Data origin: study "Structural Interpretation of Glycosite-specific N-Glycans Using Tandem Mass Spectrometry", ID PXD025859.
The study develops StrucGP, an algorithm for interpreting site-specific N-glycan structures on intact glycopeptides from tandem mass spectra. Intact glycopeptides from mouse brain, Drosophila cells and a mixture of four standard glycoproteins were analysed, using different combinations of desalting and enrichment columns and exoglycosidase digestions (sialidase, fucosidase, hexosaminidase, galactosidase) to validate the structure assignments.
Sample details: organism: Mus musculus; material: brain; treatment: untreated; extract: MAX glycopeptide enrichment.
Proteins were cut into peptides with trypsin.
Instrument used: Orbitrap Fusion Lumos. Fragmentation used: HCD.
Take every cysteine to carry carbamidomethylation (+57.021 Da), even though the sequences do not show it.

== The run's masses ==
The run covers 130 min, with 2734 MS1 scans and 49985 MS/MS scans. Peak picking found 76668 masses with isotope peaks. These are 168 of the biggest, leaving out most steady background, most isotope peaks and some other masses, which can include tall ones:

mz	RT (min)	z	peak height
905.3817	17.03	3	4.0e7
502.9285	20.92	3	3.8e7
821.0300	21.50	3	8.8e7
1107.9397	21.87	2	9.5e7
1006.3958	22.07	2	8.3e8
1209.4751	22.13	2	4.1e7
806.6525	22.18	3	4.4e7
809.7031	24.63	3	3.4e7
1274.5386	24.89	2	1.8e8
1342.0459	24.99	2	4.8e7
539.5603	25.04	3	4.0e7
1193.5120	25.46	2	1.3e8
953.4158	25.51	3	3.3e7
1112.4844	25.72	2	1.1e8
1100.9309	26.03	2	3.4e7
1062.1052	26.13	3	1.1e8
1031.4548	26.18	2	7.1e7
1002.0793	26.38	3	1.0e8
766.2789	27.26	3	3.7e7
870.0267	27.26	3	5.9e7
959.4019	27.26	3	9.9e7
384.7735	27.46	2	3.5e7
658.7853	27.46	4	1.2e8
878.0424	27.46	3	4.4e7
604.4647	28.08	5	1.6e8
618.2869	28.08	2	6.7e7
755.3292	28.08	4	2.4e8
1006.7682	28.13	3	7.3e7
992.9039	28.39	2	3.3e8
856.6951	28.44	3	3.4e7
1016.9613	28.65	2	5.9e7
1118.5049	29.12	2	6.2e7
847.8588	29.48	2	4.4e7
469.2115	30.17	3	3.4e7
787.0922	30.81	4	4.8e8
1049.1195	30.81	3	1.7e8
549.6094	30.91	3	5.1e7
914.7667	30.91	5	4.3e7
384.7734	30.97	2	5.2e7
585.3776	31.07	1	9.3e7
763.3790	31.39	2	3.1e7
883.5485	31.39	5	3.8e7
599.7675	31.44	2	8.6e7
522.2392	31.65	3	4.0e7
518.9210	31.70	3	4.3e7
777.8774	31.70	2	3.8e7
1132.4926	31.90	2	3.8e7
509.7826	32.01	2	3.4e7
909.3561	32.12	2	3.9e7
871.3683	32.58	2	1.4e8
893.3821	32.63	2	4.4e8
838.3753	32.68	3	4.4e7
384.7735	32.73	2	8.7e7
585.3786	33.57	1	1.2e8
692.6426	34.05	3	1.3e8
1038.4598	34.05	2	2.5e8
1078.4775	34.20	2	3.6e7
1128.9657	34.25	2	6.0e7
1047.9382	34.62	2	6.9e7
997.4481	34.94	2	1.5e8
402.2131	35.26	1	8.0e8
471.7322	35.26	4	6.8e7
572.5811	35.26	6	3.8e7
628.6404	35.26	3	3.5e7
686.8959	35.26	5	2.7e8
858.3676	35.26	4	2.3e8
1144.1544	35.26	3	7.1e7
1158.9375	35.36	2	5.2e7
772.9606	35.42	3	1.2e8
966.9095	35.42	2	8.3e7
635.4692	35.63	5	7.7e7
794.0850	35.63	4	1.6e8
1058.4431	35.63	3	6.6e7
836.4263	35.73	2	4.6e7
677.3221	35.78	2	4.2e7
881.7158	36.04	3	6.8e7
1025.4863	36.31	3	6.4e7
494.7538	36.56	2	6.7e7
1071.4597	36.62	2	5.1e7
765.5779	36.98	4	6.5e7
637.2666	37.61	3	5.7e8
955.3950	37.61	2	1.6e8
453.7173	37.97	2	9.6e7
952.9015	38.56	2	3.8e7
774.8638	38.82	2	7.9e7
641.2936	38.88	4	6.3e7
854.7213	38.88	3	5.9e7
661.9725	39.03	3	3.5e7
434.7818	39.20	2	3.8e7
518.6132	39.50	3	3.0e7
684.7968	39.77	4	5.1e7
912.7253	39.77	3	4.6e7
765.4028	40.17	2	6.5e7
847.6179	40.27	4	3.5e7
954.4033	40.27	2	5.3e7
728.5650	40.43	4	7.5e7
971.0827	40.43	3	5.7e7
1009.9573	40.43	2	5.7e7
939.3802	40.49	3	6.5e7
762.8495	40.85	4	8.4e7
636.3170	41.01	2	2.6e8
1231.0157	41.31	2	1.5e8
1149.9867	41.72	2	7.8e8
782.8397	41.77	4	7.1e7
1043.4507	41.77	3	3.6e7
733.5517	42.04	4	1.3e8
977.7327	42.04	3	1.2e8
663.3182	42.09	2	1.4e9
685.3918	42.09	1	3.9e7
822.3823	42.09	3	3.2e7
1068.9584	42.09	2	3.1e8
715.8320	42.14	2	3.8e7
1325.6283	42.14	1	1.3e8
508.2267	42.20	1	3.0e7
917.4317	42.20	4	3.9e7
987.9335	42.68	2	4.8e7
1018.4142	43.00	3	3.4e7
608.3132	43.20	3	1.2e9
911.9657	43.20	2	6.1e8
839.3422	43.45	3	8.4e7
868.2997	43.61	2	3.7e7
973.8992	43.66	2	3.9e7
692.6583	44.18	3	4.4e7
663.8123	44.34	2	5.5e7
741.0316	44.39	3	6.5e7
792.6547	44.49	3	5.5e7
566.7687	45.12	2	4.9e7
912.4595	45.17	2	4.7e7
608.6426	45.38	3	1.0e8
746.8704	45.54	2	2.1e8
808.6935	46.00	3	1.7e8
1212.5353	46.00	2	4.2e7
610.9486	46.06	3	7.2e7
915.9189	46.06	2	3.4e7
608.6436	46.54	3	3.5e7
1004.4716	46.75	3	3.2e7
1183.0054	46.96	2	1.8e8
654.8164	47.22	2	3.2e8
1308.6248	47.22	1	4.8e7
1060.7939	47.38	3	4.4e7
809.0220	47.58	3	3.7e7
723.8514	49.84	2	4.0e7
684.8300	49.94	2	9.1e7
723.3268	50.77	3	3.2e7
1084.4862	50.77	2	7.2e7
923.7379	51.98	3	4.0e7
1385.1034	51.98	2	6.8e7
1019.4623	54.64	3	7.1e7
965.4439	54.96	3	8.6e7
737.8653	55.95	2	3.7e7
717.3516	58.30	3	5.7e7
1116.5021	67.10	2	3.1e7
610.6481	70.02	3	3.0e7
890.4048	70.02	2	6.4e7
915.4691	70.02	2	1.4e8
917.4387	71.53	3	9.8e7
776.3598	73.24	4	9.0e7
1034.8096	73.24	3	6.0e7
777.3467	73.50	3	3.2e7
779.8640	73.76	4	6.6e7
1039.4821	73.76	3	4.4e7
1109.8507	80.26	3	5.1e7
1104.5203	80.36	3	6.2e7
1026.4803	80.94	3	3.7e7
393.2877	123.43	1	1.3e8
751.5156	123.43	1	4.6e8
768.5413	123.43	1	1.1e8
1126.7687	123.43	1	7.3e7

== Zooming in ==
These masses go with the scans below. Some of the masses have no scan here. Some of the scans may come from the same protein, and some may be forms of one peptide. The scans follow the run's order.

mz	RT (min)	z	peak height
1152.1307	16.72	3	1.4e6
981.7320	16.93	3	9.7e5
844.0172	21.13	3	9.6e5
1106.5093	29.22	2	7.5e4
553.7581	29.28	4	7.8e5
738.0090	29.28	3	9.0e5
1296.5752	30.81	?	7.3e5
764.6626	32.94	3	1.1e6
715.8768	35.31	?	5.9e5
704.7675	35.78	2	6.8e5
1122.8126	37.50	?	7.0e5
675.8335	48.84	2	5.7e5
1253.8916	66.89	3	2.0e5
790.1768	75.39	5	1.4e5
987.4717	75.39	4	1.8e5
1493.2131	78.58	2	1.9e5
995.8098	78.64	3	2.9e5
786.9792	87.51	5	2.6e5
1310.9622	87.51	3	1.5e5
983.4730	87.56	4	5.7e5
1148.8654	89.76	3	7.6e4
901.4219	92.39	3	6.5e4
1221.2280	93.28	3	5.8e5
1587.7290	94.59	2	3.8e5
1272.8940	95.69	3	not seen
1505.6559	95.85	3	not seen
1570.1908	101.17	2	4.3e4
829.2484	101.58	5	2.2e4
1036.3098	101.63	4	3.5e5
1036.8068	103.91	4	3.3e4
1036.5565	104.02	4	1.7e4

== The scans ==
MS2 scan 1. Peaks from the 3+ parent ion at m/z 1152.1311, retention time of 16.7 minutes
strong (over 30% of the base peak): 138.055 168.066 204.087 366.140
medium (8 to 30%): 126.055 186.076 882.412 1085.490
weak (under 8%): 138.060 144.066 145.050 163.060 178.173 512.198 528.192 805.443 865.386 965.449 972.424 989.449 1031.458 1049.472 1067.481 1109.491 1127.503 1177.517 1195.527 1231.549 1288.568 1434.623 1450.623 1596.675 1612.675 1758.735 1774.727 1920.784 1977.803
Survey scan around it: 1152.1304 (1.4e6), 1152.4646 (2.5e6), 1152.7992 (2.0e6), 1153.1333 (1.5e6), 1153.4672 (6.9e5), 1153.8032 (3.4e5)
Proposed sequence: no reliable match

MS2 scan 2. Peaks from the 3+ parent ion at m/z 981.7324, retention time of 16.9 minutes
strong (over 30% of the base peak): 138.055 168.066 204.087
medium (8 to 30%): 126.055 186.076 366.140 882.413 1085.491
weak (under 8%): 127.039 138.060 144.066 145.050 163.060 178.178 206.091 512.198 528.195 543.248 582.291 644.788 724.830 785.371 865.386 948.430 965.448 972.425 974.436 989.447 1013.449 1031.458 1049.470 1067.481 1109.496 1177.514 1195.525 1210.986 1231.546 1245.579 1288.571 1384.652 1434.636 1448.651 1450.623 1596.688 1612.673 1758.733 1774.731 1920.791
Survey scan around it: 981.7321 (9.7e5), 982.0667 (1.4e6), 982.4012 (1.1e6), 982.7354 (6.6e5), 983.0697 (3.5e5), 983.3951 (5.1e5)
Proposed sequence: no confident match

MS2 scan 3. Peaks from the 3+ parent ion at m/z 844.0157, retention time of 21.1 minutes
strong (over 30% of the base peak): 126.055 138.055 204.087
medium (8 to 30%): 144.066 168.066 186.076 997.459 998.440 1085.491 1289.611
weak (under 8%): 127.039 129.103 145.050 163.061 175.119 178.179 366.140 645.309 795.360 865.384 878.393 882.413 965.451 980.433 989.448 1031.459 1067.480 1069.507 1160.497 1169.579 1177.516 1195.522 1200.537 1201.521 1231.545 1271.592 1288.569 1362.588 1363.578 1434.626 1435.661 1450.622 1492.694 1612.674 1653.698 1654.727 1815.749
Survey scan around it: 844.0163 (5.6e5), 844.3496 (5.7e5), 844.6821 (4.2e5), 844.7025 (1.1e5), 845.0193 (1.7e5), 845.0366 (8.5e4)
Proposed sequence: unidentified

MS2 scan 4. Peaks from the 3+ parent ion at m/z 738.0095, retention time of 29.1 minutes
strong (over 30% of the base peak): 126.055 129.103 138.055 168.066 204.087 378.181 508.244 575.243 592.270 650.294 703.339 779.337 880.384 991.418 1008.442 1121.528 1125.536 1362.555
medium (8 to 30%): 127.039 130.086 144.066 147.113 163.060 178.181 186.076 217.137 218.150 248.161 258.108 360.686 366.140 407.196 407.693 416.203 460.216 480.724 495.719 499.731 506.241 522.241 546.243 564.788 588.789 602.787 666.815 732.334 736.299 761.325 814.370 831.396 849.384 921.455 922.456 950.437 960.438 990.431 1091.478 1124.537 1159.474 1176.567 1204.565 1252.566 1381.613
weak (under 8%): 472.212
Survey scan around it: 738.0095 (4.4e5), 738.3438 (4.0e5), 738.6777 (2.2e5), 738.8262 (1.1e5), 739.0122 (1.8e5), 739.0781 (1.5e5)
Proposed sequence: RSSEDKQEMLQTEGSQCAK
Est. probability: 99%
From: V-type proton ATPase subunit H (Atp6v1h, Q8BVE3)
Assignments:
y8+	880.38
b5+	575.24
y6+	650.29
y9-NH3+	991.42
b6+	703.34
y7+	779.34
y9+	1008.44
y1-H2O+	129.10
y3+	378.18
y10+	1121.53
b8++	480.72
b7-H2O++	407.20
b4+	460.22
b8+	960.44
b7+	831.40
y1+	147.11
b9++	546.24
b7++	416.20
y9-H2O+	990.43
b9+	1091.48
y11+	1252.57
b10+	1204.57
y2+	218.15
b7-NH3++	407.69
b7-NH3+	814.37
parent-NH3+++	732.33
b10++	602.79
y1-NH3+	130.09
a10+	1176.57
y9-H2O++	495.72
y7-H2O+	761.33
b11++	666.82
int(QE)	258.11
y12+	1381.61
y4+	506.24
b8-NH3++	472.21

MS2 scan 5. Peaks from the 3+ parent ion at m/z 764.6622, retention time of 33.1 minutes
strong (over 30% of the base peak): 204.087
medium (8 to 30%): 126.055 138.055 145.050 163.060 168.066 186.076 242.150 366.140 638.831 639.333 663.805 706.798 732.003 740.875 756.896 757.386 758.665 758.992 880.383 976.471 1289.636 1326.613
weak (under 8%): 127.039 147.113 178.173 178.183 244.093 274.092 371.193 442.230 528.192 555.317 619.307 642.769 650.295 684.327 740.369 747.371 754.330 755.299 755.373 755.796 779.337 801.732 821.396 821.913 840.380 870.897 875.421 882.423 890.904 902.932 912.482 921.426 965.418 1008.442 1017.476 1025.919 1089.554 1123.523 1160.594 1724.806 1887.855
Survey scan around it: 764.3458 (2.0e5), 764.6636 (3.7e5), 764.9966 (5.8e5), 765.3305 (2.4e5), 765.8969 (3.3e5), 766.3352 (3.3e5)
Proposed sequence: RSS[Phospho]EDKQEMLQTEGSQCAK
Est. probability: 20%
Alternative assignments: RS[Phospho]SEDKQEMLQTEGSQCAK (20%)
From: V-type proton ATPase subunit H (Atp6v1h, Q8BVE3), if the peptide is right
Assignments for the leading candidate:
parent-H3PO4+++	732.00
b11++	706.80
y8+	880.38
b10++	642.77
y9+	1008.44
y6+	650.30
y1+	147.11
y7+	779.34

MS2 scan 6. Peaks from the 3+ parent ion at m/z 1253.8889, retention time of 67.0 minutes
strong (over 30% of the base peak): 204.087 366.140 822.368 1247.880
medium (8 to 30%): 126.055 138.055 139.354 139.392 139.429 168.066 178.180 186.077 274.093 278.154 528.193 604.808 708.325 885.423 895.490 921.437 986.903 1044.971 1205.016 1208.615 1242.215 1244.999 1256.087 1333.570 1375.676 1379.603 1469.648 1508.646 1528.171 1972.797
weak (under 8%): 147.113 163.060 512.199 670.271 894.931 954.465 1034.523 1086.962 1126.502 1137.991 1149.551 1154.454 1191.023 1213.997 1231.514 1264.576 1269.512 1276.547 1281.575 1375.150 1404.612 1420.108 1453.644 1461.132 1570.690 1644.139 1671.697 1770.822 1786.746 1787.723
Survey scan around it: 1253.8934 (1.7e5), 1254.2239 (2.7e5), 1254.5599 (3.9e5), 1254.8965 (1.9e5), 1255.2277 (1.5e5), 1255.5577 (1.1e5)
Proposed sequence: QTSDSSVGVNHVSSTTSLGEDYEDDDLVNSDEVMK
Est. probability: 90%
From: Atlastin-2 (Atl2, Q6PA06)
Assignments:
parent-H2O+++	1247.88
y7+	822.37
y8+	921.44
y28++	1528.17
b28++	1469.65
y12+	1379.60
b21++	1044.97
b18-H2O++	885.42
y17+	1972.80
y2+	278.15
y17++	986.90
y13+	1508.65
y6+	708.33
y11+	1264.58
y1+	147.11
y9+	1034.52
b16-NH3+	1570.69
y10+	1149.55
b22++	1126.50
b27++	1420.11
y14+	1671.70
b23++	1191.02
b28-NH3++	1461.13
y15+	1786.75
y19++	1086.96
b18-NH3+	1770.82
b13-NH3+	1281.58
Likely co-fragmented peptide: VDVDEYDENKFVDEEDGGDGQAGPDEGEVDSCLR/3 at m/z 1253.85, with y11+ 1276.55, y12+ 1333.57, y13+ 1404.61, b12+ 1453.64

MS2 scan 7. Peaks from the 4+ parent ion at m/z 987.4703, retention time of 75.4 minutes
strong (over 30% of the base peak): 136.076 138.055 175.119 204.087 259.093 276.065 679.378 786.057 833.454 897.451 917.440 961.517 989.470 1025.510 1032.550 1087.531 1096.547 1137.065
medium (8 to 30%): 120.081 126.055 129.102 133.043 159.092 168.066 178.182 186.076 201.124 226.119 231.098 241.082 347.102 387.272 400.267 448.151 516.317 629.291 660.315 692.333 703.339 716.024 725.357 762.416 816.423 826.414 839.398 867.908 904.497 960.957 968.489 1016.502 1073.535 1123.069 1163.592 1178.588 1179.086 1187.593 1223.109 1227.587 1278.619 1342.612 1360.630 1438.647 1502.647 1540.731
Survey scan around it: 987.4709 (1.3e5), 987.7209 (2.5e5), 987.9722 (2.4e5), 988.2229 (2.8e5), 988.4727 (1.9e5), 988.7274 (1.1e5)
Proposed sequence: IRDEDKESTFGYVHGVSGPVVTACDMAGAAM[Oxidation]YELVR
Est. probability: 99%
From: V-type proton ATPase catalytic subunit A (Atp6v1a, P50516)
Assignments:
y9+	1025.51
y9-CH4SO+	961.52
b20++	1087.53
b21++	1137.07
y10+	1096.55
y10-CH4SO+	1032.55
b18++	989.47
y1+	175.12
y7-CH4SO+	833.45
y7+	897.45
Imm-Y	136.08
y5+	679.38
int(CD)	276.07
b16++	917.44
b5+	629.29
y6+	826.41
b22-NH3++	1179.09
b20+++	725.36
y8+	968.49
b15++	867.91
b25++	1360.63
y12-CH4SO+	1278.62
y3+	387.27
Imm-F	120.08
b19+++	692.33
y13-CH4SO+	1438.65
y11-CH4SO+	1163.59
int(ACD)	347.10
y12+	1342.61
y11+	1227.59
Imm-C(cam)	133.04
int(TACD)	448.15
b14++	839.40
b22-H2O++	1178.59
int(VT)	201.12
b13+	1540.73
b22++	1187.59
y4+	516.32
b23++	1223.11
y6-CH4SO+	762.42
y13+	1502.65
b17++	960.96

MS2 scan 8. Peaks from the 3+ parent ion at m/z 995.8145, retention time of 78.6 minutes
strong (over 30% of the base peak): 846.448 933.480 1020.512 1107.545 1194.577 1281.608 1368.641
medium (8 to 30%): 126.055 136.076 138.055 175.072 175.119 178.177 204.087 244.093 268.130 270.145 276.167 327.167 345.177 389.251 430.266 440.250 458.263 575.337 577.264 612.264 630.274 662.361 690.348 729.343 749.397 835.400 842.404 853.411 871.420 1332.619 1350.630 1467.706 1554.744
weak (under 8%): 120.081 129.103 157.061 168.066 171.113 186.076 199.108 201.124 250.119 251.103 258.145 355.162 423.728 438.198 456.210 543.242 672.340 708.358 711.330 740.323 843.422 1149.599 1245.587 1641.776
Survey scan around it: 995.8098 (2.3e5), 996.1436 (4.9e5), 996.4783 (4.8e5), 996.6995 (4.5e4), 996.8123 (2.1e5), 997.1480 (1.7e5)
Proposed sequence: SSLGLSYYPTSSTSSVSSSSSSPSSWLTR
Est. probability: 90%
From: Emerin (Emd, O08579)
Assignments:
y7+	846.45
y13+	1368.64
y10+	1107.55
y9+	1020.51
y8+	933.48
y11+	1194.58
y12+	1281.61
Imm-Y	136.08
y1+	175.12
b4+	345.18
y3+	389.25
y2+	276.17
b4-H2O+	327.17
b5+	458.26
b8+	871.42
y5+	662.36
a5+	430.27
b5-H2O+	440.25
b3-H2O+	270.15
y6+	749.40
b2+	175.07
y13-H2O+	1350.63
b8-H2O+	853.41
y14+	1467.71
b7-H2O+	690.35
y4+	575.34
y15+	1554.74
int(SLG)	258.15
a8+	843.42
y16+	1641.78
int(PSSWLT)	672.34
b2-H2O+	157.06
int(SY)	251.10
int(PT)	199.11
int(LG)	171.11
y7++	423.73
b7+	708.36
int(SL)	201.12

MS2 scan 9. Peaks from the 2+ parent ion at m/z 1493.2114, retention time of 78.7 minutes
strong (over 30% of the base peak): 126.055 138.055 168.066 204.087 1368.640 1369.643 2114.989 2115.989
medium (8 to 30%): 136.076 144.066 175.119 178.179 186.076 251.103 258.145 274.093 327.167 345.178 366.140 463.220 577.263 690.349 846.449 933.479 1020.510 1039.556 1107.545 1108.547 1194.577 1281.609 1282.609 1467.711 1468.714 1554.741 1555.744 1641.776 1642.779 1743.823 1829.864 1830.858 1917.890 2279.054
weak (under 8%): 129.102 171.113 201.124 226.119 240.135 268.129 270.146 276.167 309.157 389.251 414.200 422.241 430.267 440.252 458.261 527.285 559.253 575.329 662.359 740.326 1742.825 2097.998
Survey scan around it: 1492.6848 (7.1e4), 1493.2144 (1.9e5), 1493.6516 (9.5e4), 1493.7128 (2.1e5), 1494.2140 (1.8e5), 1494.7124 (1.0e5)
Same neutral mass as scan 8, at another charge and at about the same time. Recurring here: scan 8's y9+, y10+, y11+, y12+, y13+, y14+, y15+ and y16+.
Proposed sequence: SSLGLSYYPTSSTSSVSSSSSSPSSWLTR
Est. probability: 99%
From: Emerin (Emd, O08579)
Assignments:
y13+ isotope	1369.64
y13+	1368.64
y21+	2114.99
y7+	846.45
Imm-Y	136.08
y1+	175.12
y16+ isotope	1642.78
y12+ isotope	1282.61
y15+ isotope	1555.74
b4+	345.18
b4-H2O+	327.17
y12+	1281.61
y17+ isotope	1743.82
y18+ isotope	1830.86
int(SLG)	258.15
y8+	933.48
y11+	1194.58
y10+ isotope	1108.55
y10+	1107.55
y14+ isotope	1468.71
y9+	1020.51
y15+	1554.74
y16+	1641.78
y14+	1467.71
y18+	1829.86
b7-H2O+	690.35
b5+	458.26
b3-H2O+	270.15
y3+	389.25
y5+	662.36
b5-H2O+	440.25
int(SLG-H2O)	240.14
y17+	1742.83
y4+	575.33
y2+	276.17
a5+	430.27
b6-H2O+	527.29

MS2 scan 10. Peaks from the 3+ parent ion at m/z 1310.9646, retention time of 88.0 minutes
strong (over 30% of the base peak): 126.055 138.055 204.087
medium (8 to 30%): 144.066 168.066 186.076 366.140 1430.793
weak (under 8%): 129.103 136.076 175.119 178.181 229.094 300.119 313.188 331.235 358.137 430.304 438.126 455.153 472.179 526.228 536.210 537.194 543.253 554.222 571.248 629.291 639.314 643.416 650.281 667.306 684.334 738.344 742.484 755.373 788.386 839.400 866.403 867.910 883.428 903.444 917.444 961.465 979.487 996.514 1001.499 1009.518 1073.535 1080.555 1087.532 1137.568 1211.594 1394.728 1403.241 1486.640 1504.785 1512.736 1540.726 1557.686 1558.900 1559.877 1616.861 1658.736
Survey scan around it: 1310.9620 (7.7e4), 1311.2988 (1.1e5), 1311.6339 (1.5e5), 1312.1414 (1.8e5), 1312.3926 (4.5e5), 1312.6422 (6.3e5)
Compared with scan 7, the neutral mass is about 15.98 Da lighter. Recurring here: scan 7's b5+, b13+, b14++, b15++, b16++, b20++ and y1+. Moved by the same mass: scan 7's y9+ to 1009.52, y10+ to 1080.56, y11+ to 1211.59, y13+ to 1486.64.
Proposed sequence: IRDEDKESTFGYVHGVSGPVVTACDMAGAAMYELVR
Est. probability: 90%
From: V-type proton ATPase catalytic subunit A (Atp6v1a, P50516)
Assignments:
b5+	629.29
b15++	867.91
y15+	1658.74
y11+	1211.59
b16++	917.44
b14++	839.40
b13+	1540.73
a13+	1512.74
y9+	1009.52
y14+	1557.69
y1+	175.12
y10+	1080.56
b20++	1087.53
y13+	1486.64
Imm-Y	136.08

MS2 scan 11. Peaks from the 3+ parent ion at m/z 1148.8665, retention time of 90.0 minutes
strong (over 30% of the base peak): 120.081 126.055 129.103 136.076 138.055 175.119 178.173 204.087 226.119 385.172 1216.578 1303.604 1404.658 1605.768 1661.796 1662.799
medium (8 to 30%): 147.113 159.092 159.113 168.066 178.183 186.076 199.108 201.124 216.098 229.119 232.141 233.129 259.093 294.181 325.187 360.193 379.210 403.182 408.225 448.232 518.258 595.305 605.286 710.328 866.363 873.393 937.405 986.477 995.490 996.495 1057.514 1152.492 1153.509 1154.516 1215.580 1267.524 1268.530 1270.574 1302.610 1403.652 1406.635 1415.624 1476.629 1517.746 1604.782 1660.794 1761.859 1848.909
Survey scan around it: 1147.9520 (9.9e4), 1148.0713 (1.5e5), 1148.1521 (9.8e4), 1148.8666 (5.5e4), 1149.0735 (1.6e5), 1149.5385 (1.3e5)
Proposed sequence: SQIGASEFQEFCPTILQQLDSQACTSENQK
Est. probability: 90%
From: Metal cation symporter ZIP14 (Slc39a14, Q75N73)
Assignments:
Imm-F	120.08
y1-H2O+	129.10
b2+	216.10
y8+	937.41
y11+ isotope	1268.53
y11+	1267.52
y1+	147.11
y10+	1152.49
y5+	605.29
y4+	518.26
y7+	866.36
Likely co-fragmented peptide: LSFTSVGSITSGYSQSSQVFGR/2 at m/z 1148.07, with y1+ 175.12, b2+ 201.12, y2+ 232.14, y3+ 379.21, y9+ 995.49, y11+ 1215.58, y12+ 1302.61, y13+ 1403.65, y16+ 1660.79

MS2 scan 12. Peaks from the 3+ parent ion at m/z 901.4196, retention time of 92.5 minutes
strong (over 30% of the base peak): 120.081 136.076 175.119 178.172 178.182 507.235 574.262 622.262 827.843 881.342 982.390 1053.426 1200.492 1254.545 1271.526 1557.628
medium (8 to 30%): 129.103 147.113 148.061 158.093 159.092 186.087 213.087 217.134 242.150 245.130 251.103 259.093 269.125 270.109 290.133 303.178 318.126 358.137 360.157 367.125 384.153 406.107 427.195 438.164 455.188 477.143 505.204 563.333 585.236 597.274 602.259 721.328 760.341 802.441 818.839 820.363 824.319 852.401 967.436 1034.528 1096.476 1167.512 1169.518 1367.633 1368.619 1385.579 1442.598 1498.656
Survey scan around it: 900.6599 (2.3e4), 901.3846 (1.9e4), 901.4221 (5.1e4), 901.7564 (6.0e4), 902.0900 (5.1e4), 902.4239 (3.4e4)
Proposed sequence: VNWQSYLQGQMISAEDCEFIQR
Est. probability: 90%
From: V-type proton ATPase subunit H (Atp6v1h, Q8BVE3)
Assignments:
y10+	1254.55
Imm-F	120.08
y1+	175.12
Imm-Y	136.08
Imm-W	159.09
y7+	967.44
y11+	1367.63
y9+	1167.51
y8+	1096.48
y6+	852.40
y2+	303.18
y4+	563.33
b6-H2O+	760.34
y12+	1498.66
y1-NH3+	158.09
b5-H2O+	597.27

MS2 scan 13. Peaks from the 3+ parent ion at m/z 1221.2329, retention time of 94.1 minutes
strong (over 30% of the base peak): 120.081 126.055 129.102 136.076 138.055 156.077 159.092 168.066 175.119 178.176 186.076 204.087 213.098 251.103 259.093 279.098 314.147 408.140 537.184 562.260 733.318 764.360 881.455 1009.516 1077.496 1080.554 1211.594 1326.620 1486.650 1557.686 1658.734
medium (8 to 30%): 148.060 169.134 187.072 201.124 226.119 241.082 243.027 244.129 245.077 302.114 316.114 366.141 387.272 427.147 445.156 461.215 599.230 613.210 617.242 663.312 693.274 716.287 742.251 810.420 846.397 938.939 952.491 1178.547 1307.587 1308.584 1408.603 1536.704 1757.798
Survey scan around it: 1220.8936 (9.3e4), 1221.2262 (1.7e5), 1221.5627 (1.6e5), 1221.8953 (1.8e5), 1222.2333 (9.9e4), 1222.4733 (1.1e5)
Against scan 10, the neutral mass is about 269.20 Da lighter. Recurring here: that scan's y1+, y9+, y10+, y11+, y13+, y14+ and y15+. Shifted by that mass, divided by the ion's charge: scan 10's b15++ to 733.32 (b13++ here).
Proposed sequence: DEDKESTFGYVHGVSGPVVTACDMAGAAMYELVR
Est. probability: 99%
From: V-type proton ATPase catalytic subunit A (Atp6v1a, P50516)
Assignments:
y9+	1009.52
y15+	1658.73
y10+	1080.55
y11+	1211.59
y13+	1486.65
Imm-Y	136.08
y14+	1557.69
y12+	1326.62
y1+	175.12
b13++	733.32
Imm-F	120.08
y7+	881.46
b5+	617.24
int(GVS-H2O)	226.12
y16+	1757.80
int(GVS)	244.13
b2+	245.08
y8+	952.49
b12+	1408.60
b5-H2O+	599.23
y3+	387.27
y6+	810.42

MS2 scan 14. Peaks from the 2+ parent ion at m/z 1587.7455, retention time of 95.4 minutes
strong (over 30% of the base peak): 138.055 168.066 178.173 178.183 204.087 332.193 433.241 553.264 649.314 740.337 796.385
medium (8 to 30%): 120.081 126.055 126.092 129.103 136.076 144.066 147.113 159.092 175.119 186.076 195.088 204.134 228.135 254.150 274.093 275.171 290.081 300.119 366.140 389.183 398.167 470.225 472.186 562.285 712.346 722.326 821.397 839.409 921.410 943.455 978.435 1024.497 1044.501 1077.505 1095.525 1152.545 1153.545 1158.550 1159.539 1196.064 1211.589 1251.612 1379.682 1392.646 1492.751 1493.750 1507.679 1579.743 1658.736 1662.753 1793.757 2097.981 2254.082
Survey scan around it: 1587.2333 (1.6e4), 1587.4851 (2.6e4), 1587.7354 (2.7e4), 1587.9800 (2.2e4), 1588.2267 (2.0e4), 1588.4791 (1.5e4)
Compared with scan 13, the neutral mass is about 487.20 Da lighter. Shared peaks include that scan's y1+, y11+ and y15+. Shifted by that mass: that scan's b12+ to 921.41 (b8+ here).
Proposed sequence: ESTFGYVHGVSGPVVTACDMAGAAMYELVR
Est. probability: 60%
From: V-type proton ATPase catalytic subunit A (Atp6v1a, P50516), if the peptide is right
Assignments:
Imm-Y	136.08
y1+	175.12
Imm-F	120.08
y15+	1658.74
y11+	1211.59
b10+	1077.51
y23++	1196.06
y20+	2097.98
b9+	978.44
b3-H2O+	300.12
b8+	921.41
y22+	2254.08

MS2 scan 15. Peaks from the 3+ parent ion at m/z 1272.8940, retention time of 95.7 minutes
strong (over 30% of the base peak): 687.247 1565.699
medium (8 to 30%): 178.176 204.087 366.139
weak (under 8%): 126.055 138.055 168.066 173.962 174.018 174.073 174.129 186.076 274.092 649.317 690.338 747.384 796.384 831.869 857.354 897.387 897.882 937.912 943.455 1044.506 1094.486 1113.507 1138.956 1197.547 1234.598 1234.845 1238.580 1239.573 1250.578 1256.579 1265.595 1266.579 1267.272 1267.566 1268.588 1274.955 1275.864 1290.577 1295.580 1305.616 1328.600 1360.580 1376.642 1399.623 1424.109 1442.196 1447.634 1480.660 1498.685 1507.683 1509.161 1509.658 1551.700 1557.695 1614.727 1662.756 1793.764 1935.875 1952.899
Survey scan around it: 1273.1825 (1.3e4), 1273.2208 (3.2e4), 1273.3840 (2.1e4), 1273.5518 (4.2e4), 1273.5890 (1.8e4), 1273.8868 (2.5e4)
Proposed sequence: FWHDSDAVLGHFSYPDPSQWTDEELGIPPDDED
Est. probability: 60%
From: NADH dehydrogenase [ubiquinone] 1 beta subcomplex subunit 2, mitochondrial (Ndufb2, Q9CPU2), if the peptide is right
Assignments:
y6+	687.25
b27++	1565.70
b26++ isotope	1509.66
b25++	1480.66
b26++	1509.16
b16++	937.91
b14++	831.87
y8+	857.35
b24++	1424.11
b14+	1662.76

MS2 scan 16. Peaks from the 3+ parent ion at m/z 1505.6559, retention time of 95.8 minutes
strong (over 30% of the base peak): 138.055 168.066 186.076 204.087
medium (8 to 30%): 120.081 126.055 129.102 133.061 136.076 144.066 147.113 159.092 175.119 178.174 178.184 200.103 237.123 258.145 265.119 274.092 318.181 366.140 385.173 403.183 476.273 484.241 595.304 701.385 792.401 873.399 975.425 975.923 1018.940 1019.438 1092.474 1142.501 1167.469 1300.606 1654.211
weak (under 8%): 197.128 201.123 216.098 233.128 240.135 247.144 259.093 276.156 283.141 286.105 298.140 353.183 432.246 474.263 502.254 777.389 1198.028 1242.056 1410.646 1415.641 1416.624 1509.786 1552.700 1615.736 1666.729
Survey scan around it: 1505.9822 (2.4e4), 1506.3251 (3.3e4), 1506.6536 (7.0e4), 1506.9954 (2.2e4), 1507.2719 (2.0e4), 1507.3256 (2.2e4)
Proposed sequence: TYAQSQGWWTGDDEFNFAQVFSPADDRLDCCAGQDSLEK
Est. probability: 60%
From: Secernin-1 (Scrn1, Q9CZC8), if the peptide is right
Assignments:
a2+	237.12
b2+	265.12
Imm-Y	136.08
y4+	476.27
y18++ isotope	1019.44
Imm-W	159.09
y17++ isotope	975.92
y1-H2O+	129.10
y19++	1092.47
y2-H2O+	258.15
y10+	1167.47
y1+	147.11
y18++	1018.94
y17++	975.43
Imm-F	120.08
y14+	1666.73
y2+	276.16

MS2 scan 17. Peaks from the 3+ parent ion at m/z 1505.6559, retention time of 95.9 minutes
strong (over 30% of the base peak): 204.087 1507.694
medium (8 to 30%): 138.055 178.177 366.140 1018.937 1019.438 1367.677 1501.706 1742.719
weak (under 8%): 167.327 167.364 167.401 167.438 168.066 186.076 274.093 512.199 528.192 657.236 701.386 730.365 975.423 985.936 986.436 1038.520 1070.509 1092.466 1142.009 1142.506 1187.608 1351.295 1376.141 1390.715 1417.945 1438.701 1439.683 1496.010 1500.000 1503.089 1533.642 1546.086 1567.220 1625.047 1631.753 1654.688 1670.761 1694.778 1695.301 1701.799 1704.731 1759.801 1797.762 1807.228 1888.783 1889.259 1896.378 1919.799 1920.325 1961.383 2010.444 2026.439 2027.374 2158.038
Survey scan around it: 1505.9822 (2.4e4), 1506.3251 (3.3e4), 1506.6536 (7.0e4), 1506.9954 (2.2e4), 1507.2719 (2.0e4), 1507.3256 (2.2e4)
Proposed sequence: TYAQSQGWWTGDDEFNFAQVFSPADDRLDCCAGQDSLEK
Est. probability: 60%
From: Secernin-1 (Scrn1, Q9CZC8), if the peptide is right
Assignments:
y18++ isotope	1019.44
y18++	1018.94
y17++	975.42
y20++ isotope	1142.51
y19++	1092.47
y20++	1142.01

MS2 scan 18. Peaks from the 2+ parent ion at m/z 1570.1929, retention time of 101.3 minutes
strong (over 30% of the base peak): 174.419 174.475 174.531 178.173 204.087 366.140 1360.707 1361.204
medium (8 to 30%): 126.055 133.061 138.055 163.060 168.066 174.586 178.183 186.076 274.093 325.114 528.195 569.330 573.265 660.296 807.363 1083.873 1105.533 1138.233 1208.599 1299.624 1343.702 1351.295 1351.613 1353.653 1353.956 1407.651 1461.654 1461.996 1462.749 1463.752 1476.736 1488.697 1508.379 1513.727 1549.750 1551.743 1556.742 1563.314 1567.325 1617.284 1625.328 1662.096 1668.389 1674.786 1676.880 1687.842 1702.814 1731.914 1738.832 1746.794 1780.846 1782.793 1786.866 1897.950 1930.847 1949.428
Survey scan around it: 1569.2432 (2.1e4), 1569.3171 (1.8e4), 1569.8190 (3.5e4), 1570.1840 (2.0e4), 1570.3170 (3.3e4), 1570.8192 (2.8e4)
Proposed sequence: TYAQSQGWWTGDDEFNFAQVFSPADDR selected as M+1
Est. probability: 60%
From: Secernin-1 (Scrn1, Q9CZC8), if the peptide is right
Assignments:
y7+	807.36
y6+	660.30
y5+	573.27
y13+	1513.73
y10+	1105.53

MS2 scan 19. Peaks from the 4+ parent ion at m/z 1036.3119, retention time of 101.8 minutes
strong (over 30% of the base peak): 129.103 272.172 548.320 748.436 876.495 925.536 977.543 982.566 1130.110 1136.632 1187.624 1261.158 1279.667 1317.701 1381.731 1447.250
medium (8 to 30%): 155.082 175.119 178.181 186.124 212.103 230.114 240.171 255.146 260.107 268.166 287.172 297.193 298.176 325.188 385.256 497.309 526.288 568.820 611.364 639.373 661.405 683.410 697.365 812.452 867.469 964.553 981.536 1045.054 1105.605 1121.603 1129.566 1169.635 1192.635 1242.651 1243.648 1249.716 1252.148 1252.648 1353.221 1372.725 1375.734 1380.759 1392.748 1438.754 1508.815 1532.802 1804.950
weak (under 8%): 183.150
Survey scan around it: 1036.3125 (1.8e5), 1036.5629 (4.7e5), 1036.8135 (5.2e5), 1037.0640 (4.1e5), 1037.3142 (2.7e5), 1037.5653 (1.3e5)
Proposed sequence: TGKPLSVELGPGIMGAIFDGIQRPLSDISSQTQSIYIPR
Est. probability: 99%
From: V-type proton ATPase catalytic subunit A (Atp6v1a, P50516)
Assignments:
y2+	272.17
y22++	1261.16
y20++	1130.11
y25++	1381.73
y6+	748.44
y8+	977.54
y4+	548.32
y7+	876.50
y21++	1187.62
y26++	1447.25
y23++	1317.70
b12+	1136.63
b10+	982.57
b9+	925.54
y11+	1279.67
y3+	385.26
y5+	661.41
b8+	812.45
b13+	1249.72
y12+	1392.75
y22-NH3++	1252.65
b7+	683.41
y10+	1192.64
b16+	1508.82
y24++	1353.22
y1+	175.12
y9+	1105.61
b27++	1375.73
y2-NH3+	255.15
int(PLSVE)	526.29
y20-NH3++	1121.60
int(GP)	155.08
b3+	287.17
int(PLSVEL)	639.37
b5+	497.31
b23++	1169.64
y25-H2O++	1372.73
int(GK)	186.12
y18++	1045.05
b10-H2O+	964.55
y22-H2O++	1252.15
y16+	1804.95
int(GPG)	212.10
int(MGA)	260.11
int(QT)	230.11
int(LGPG)	325.19
b14+	1380.76
int(LGP)	268.17
int(PLS)	298.18
b12++	568.82

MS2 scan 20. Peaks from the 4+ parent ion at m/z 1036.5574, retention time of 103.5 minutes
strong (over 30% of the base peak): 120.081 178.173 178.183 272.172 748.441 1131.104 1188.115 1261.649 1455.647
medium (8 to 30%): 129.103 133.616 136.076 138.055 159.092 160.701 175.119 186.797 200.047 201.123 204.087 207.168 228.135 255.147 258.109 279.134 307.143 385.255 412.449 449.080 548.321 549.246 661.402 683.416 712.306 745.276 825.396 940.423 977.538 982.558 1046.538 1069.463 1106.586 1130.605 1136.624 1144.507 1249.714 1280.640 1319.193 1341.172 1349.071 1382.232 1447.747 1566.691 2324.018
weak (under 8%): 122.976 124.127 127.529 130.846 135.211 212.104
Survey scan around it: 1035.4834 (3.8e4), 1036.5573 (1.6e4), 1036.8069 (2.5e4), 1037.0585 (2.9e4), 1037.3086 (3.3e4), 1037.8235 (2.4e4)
Compared with scan 19, the neutral mass is about 0.98 Da heavier. Shared peaks include that scan's b13+, y1+, y2+, y3+, y4+, y5+, y6+ and y8+. Moved by the same mass, divided by the ion's charge: that scan's y9+ to 1106.59, y11+ to 1280.64, y20++ to 1130.61, y21++ to 1188.12, y22++ to 1261.65.
Proposed sequence: TGKPLSVELGPGIMGAIFDGIQRPLSDISSQ[Deamidated]TQSIYIPR
Est. probability: 85%
From: V-type proton ATPase catalytic subunit A (Atp6v1a, P50516)
Assignments:
y22++	1261.65
y20++ isotope	1131.10
y2+	272.17
y21++	1188.12
y6+	748.44
Imm-F	120.08
b10+	982.56
y4+	548.32
y26++	1447.75
y20++	1130.61
Imm-Y	136.08
y8+	977.54
y25++	1382.23
b12+	1136.62
y3+	385.26
y9+	1106.59
b7+	683.42
y5+	661.40
b13+	1249.71
y1+	175.12
y11+	1280.64
y2-NH3+	255.15
int(GPG)	212.10

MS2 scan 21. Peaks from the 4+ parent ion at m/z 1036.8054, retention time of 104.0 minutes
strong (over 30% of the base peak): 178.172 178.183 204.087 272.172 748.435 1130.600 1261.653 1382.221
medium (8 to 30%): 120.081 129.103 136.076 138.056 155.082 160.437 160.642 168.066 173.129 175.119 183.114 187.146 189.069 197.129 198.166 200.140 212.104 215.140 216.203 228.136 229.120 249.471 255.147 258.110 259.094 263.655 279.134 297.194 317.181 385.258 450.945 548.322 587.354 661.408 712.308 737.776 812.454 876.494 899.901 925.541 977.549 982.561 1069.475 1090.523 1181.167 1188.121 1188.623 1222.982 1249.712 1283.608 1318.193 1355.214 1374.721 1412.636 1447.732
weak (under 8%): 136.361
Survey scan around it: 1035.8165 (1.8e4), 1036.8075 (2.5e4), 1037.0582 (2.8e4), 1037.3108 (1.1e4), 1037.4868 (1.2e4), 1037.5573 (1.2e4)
Proposed sequence: TGKPLSVELGPGIMGAIFDGIQ[Deamidated]RPLSDISSQTQSIYIPR selected as M+1
Est. probability: 45%
Alternative assignments: TGKPLSVELGPGIMGAIFDGIQRPLSDISSQ[Deamidated]TQSIYIPR selected as M+1 (45%)
From: V-type proton ATPase catalytic subunit A (Atp6v1a, P50516)
Assignments for the leading candidate:
y22++	1261.65
y2+	272.17
y20++	1130.60
y25++	1382.22
y6+	748.44
Imm-Y	136.08
y4+	548.32
y8+	977.55
y21++ isotope	1188.62
y1+	175.12
y3+	385.26
Imm-F	120.08
b9+	925.54
y26++	1447.73
y7+	876.49
b10+	982.56
y5+	661.41
y23++	1318.19
y12-H2O+	1374.72
b8+	812.45
y21++	1188.12
b13+	1249.71
int(GPG)	212.10
int(GP)	155.08
y2-NH3+	255.15
int(VE)	229.12
int(MG)	189.07

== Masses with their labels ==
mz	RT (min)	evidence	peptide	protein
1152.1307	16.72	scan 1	not assigned	-
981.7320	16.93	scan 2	not assigned	-
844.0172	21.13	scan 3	not assigned	-
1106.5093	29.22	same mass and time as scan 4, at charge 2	RSSEDKQEMLQTEGSQCAK	Atp6v1h
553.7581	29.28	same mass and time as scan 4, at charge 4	RSSEDKQEMLQTEGSQCAK	Atp6v1h
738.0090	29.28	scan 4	RSSEDKQEMLQTEGSQCAK	Atp6v1h
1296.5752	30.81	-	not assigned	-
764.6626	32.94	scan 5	RSS[Phospho]EDKQEMLQTEGSQCAK (only a guess)	Atp6v1h, if the peptide is right
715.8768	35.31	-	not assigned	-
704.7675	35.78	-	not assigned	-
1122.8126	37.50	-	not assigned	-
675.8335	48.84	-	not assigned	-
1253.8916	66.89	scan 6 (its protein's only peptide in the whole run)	QTSDSSVGVNHVSSTTSLGEDYEDDDLVNSDEVMK	Atl2 (rests on one peptide)
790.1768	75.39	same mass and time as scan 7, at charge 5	IRDEDKESTFGYVHGVSGPVVTACDMAGAAM[Oxidation]YELVR	Atp6v1a
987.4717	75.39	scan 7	IRDEDKESTFGYVHGVSGPVVTACDMAGAAM[Oxidation]YELVR	Atp6v1a
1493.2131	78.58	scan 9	SSLGLSYYPTSSTSSVSSSSSSPSSWLTR	Emd
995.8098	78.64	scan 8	SSLGLSYYPTSSTSSVSSSSSSPSSWLTR	Emd
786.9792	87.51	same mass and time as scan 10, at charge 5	IRDEDKESTFGYVHGVSGPVVTACDMAGAAMYELVR	Atp6v1a
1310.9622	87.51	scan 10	IRDEDKESTFGYVHGVSGPVVTACDMAGAAMYELVR	Atp6v1a
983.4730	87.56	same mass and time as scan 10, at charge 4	IRDEDKESTFGYVHGVSGPVVTACDMAGAAMYELVR	Atp6v1a
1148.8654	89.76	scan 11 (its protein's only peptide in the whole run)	SQIGASEFQEFCPTILQQLDSQACTSENQK	Slc39a14 (rests on one peptide)
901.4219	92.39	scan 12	VNWQSYLQGQMISAEDCEFIQR	Atp6v1h
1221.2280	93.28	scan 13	DEDKESTFGYVHGVSGPVVTACDMAGAAMYELVR	Atp6v1a
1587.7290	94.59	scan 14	ESTFGYVHGVSGPVVTACDMAGAAMYELVR (uncertain)	Atp6v1a, if the peptide is right
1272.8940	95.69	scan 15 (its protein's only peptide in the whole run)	FWHDSDAVLGHFSYPDPSQWTDEELGIPPDDED (uncertain)	Ndufb2, if the peptide is right (rests on one peptide)
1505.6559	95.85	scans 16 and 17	TYAQSQGWWTGDDEFNFAQVFSPADDRLDCCAGQDSLEK (uncertain)	Scrn1, if the peptide is right
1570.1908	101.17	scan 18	TYAQSQGWWTGDDEFNFAQVFSPADDR selected as M+1 (uncertain)	Scrn1, if the peptide is right
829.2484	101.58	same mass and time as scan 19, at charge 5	TGKPLSVELGPGIMGAIFDGIQRPLSDISSQTQSIYIPR	Atp6v1a
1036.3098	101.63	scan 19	TGKPLSVELGPGIMGAIFDGIQRPLSDISSQTQSIYIPR	Atp6v1a
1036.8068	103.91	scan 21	TGKPLSVELGPGIMGAIFDGIQ[Deamidated]RPLSDISSQTQSIYIPR selected as M+1 (uncertain)	Atp6v1a
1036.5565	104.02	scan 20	TGKPLSVELGPGIMGAIFDGIQRPLSDISSQ[Deamidated]TQSIYIPR	Atp6v1a

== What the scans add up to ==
- Scans 4 and 12: 2 peptides of V-type proton ATPase subunit H (Atp6v1h, Q8BVE3). These scans cover residues 31-52 and 57-75 of its 483 residues. Scan 5 may belong here too.
- Scans 7, 10, 13, 19, 20 and 21: 3 peptides of V-type proton ATPase catalytic subunit A (Atp6v1a, P50516). These scans cover residues 9-44 and 82-120 of its 617 residues. Scan 14 may belong here too.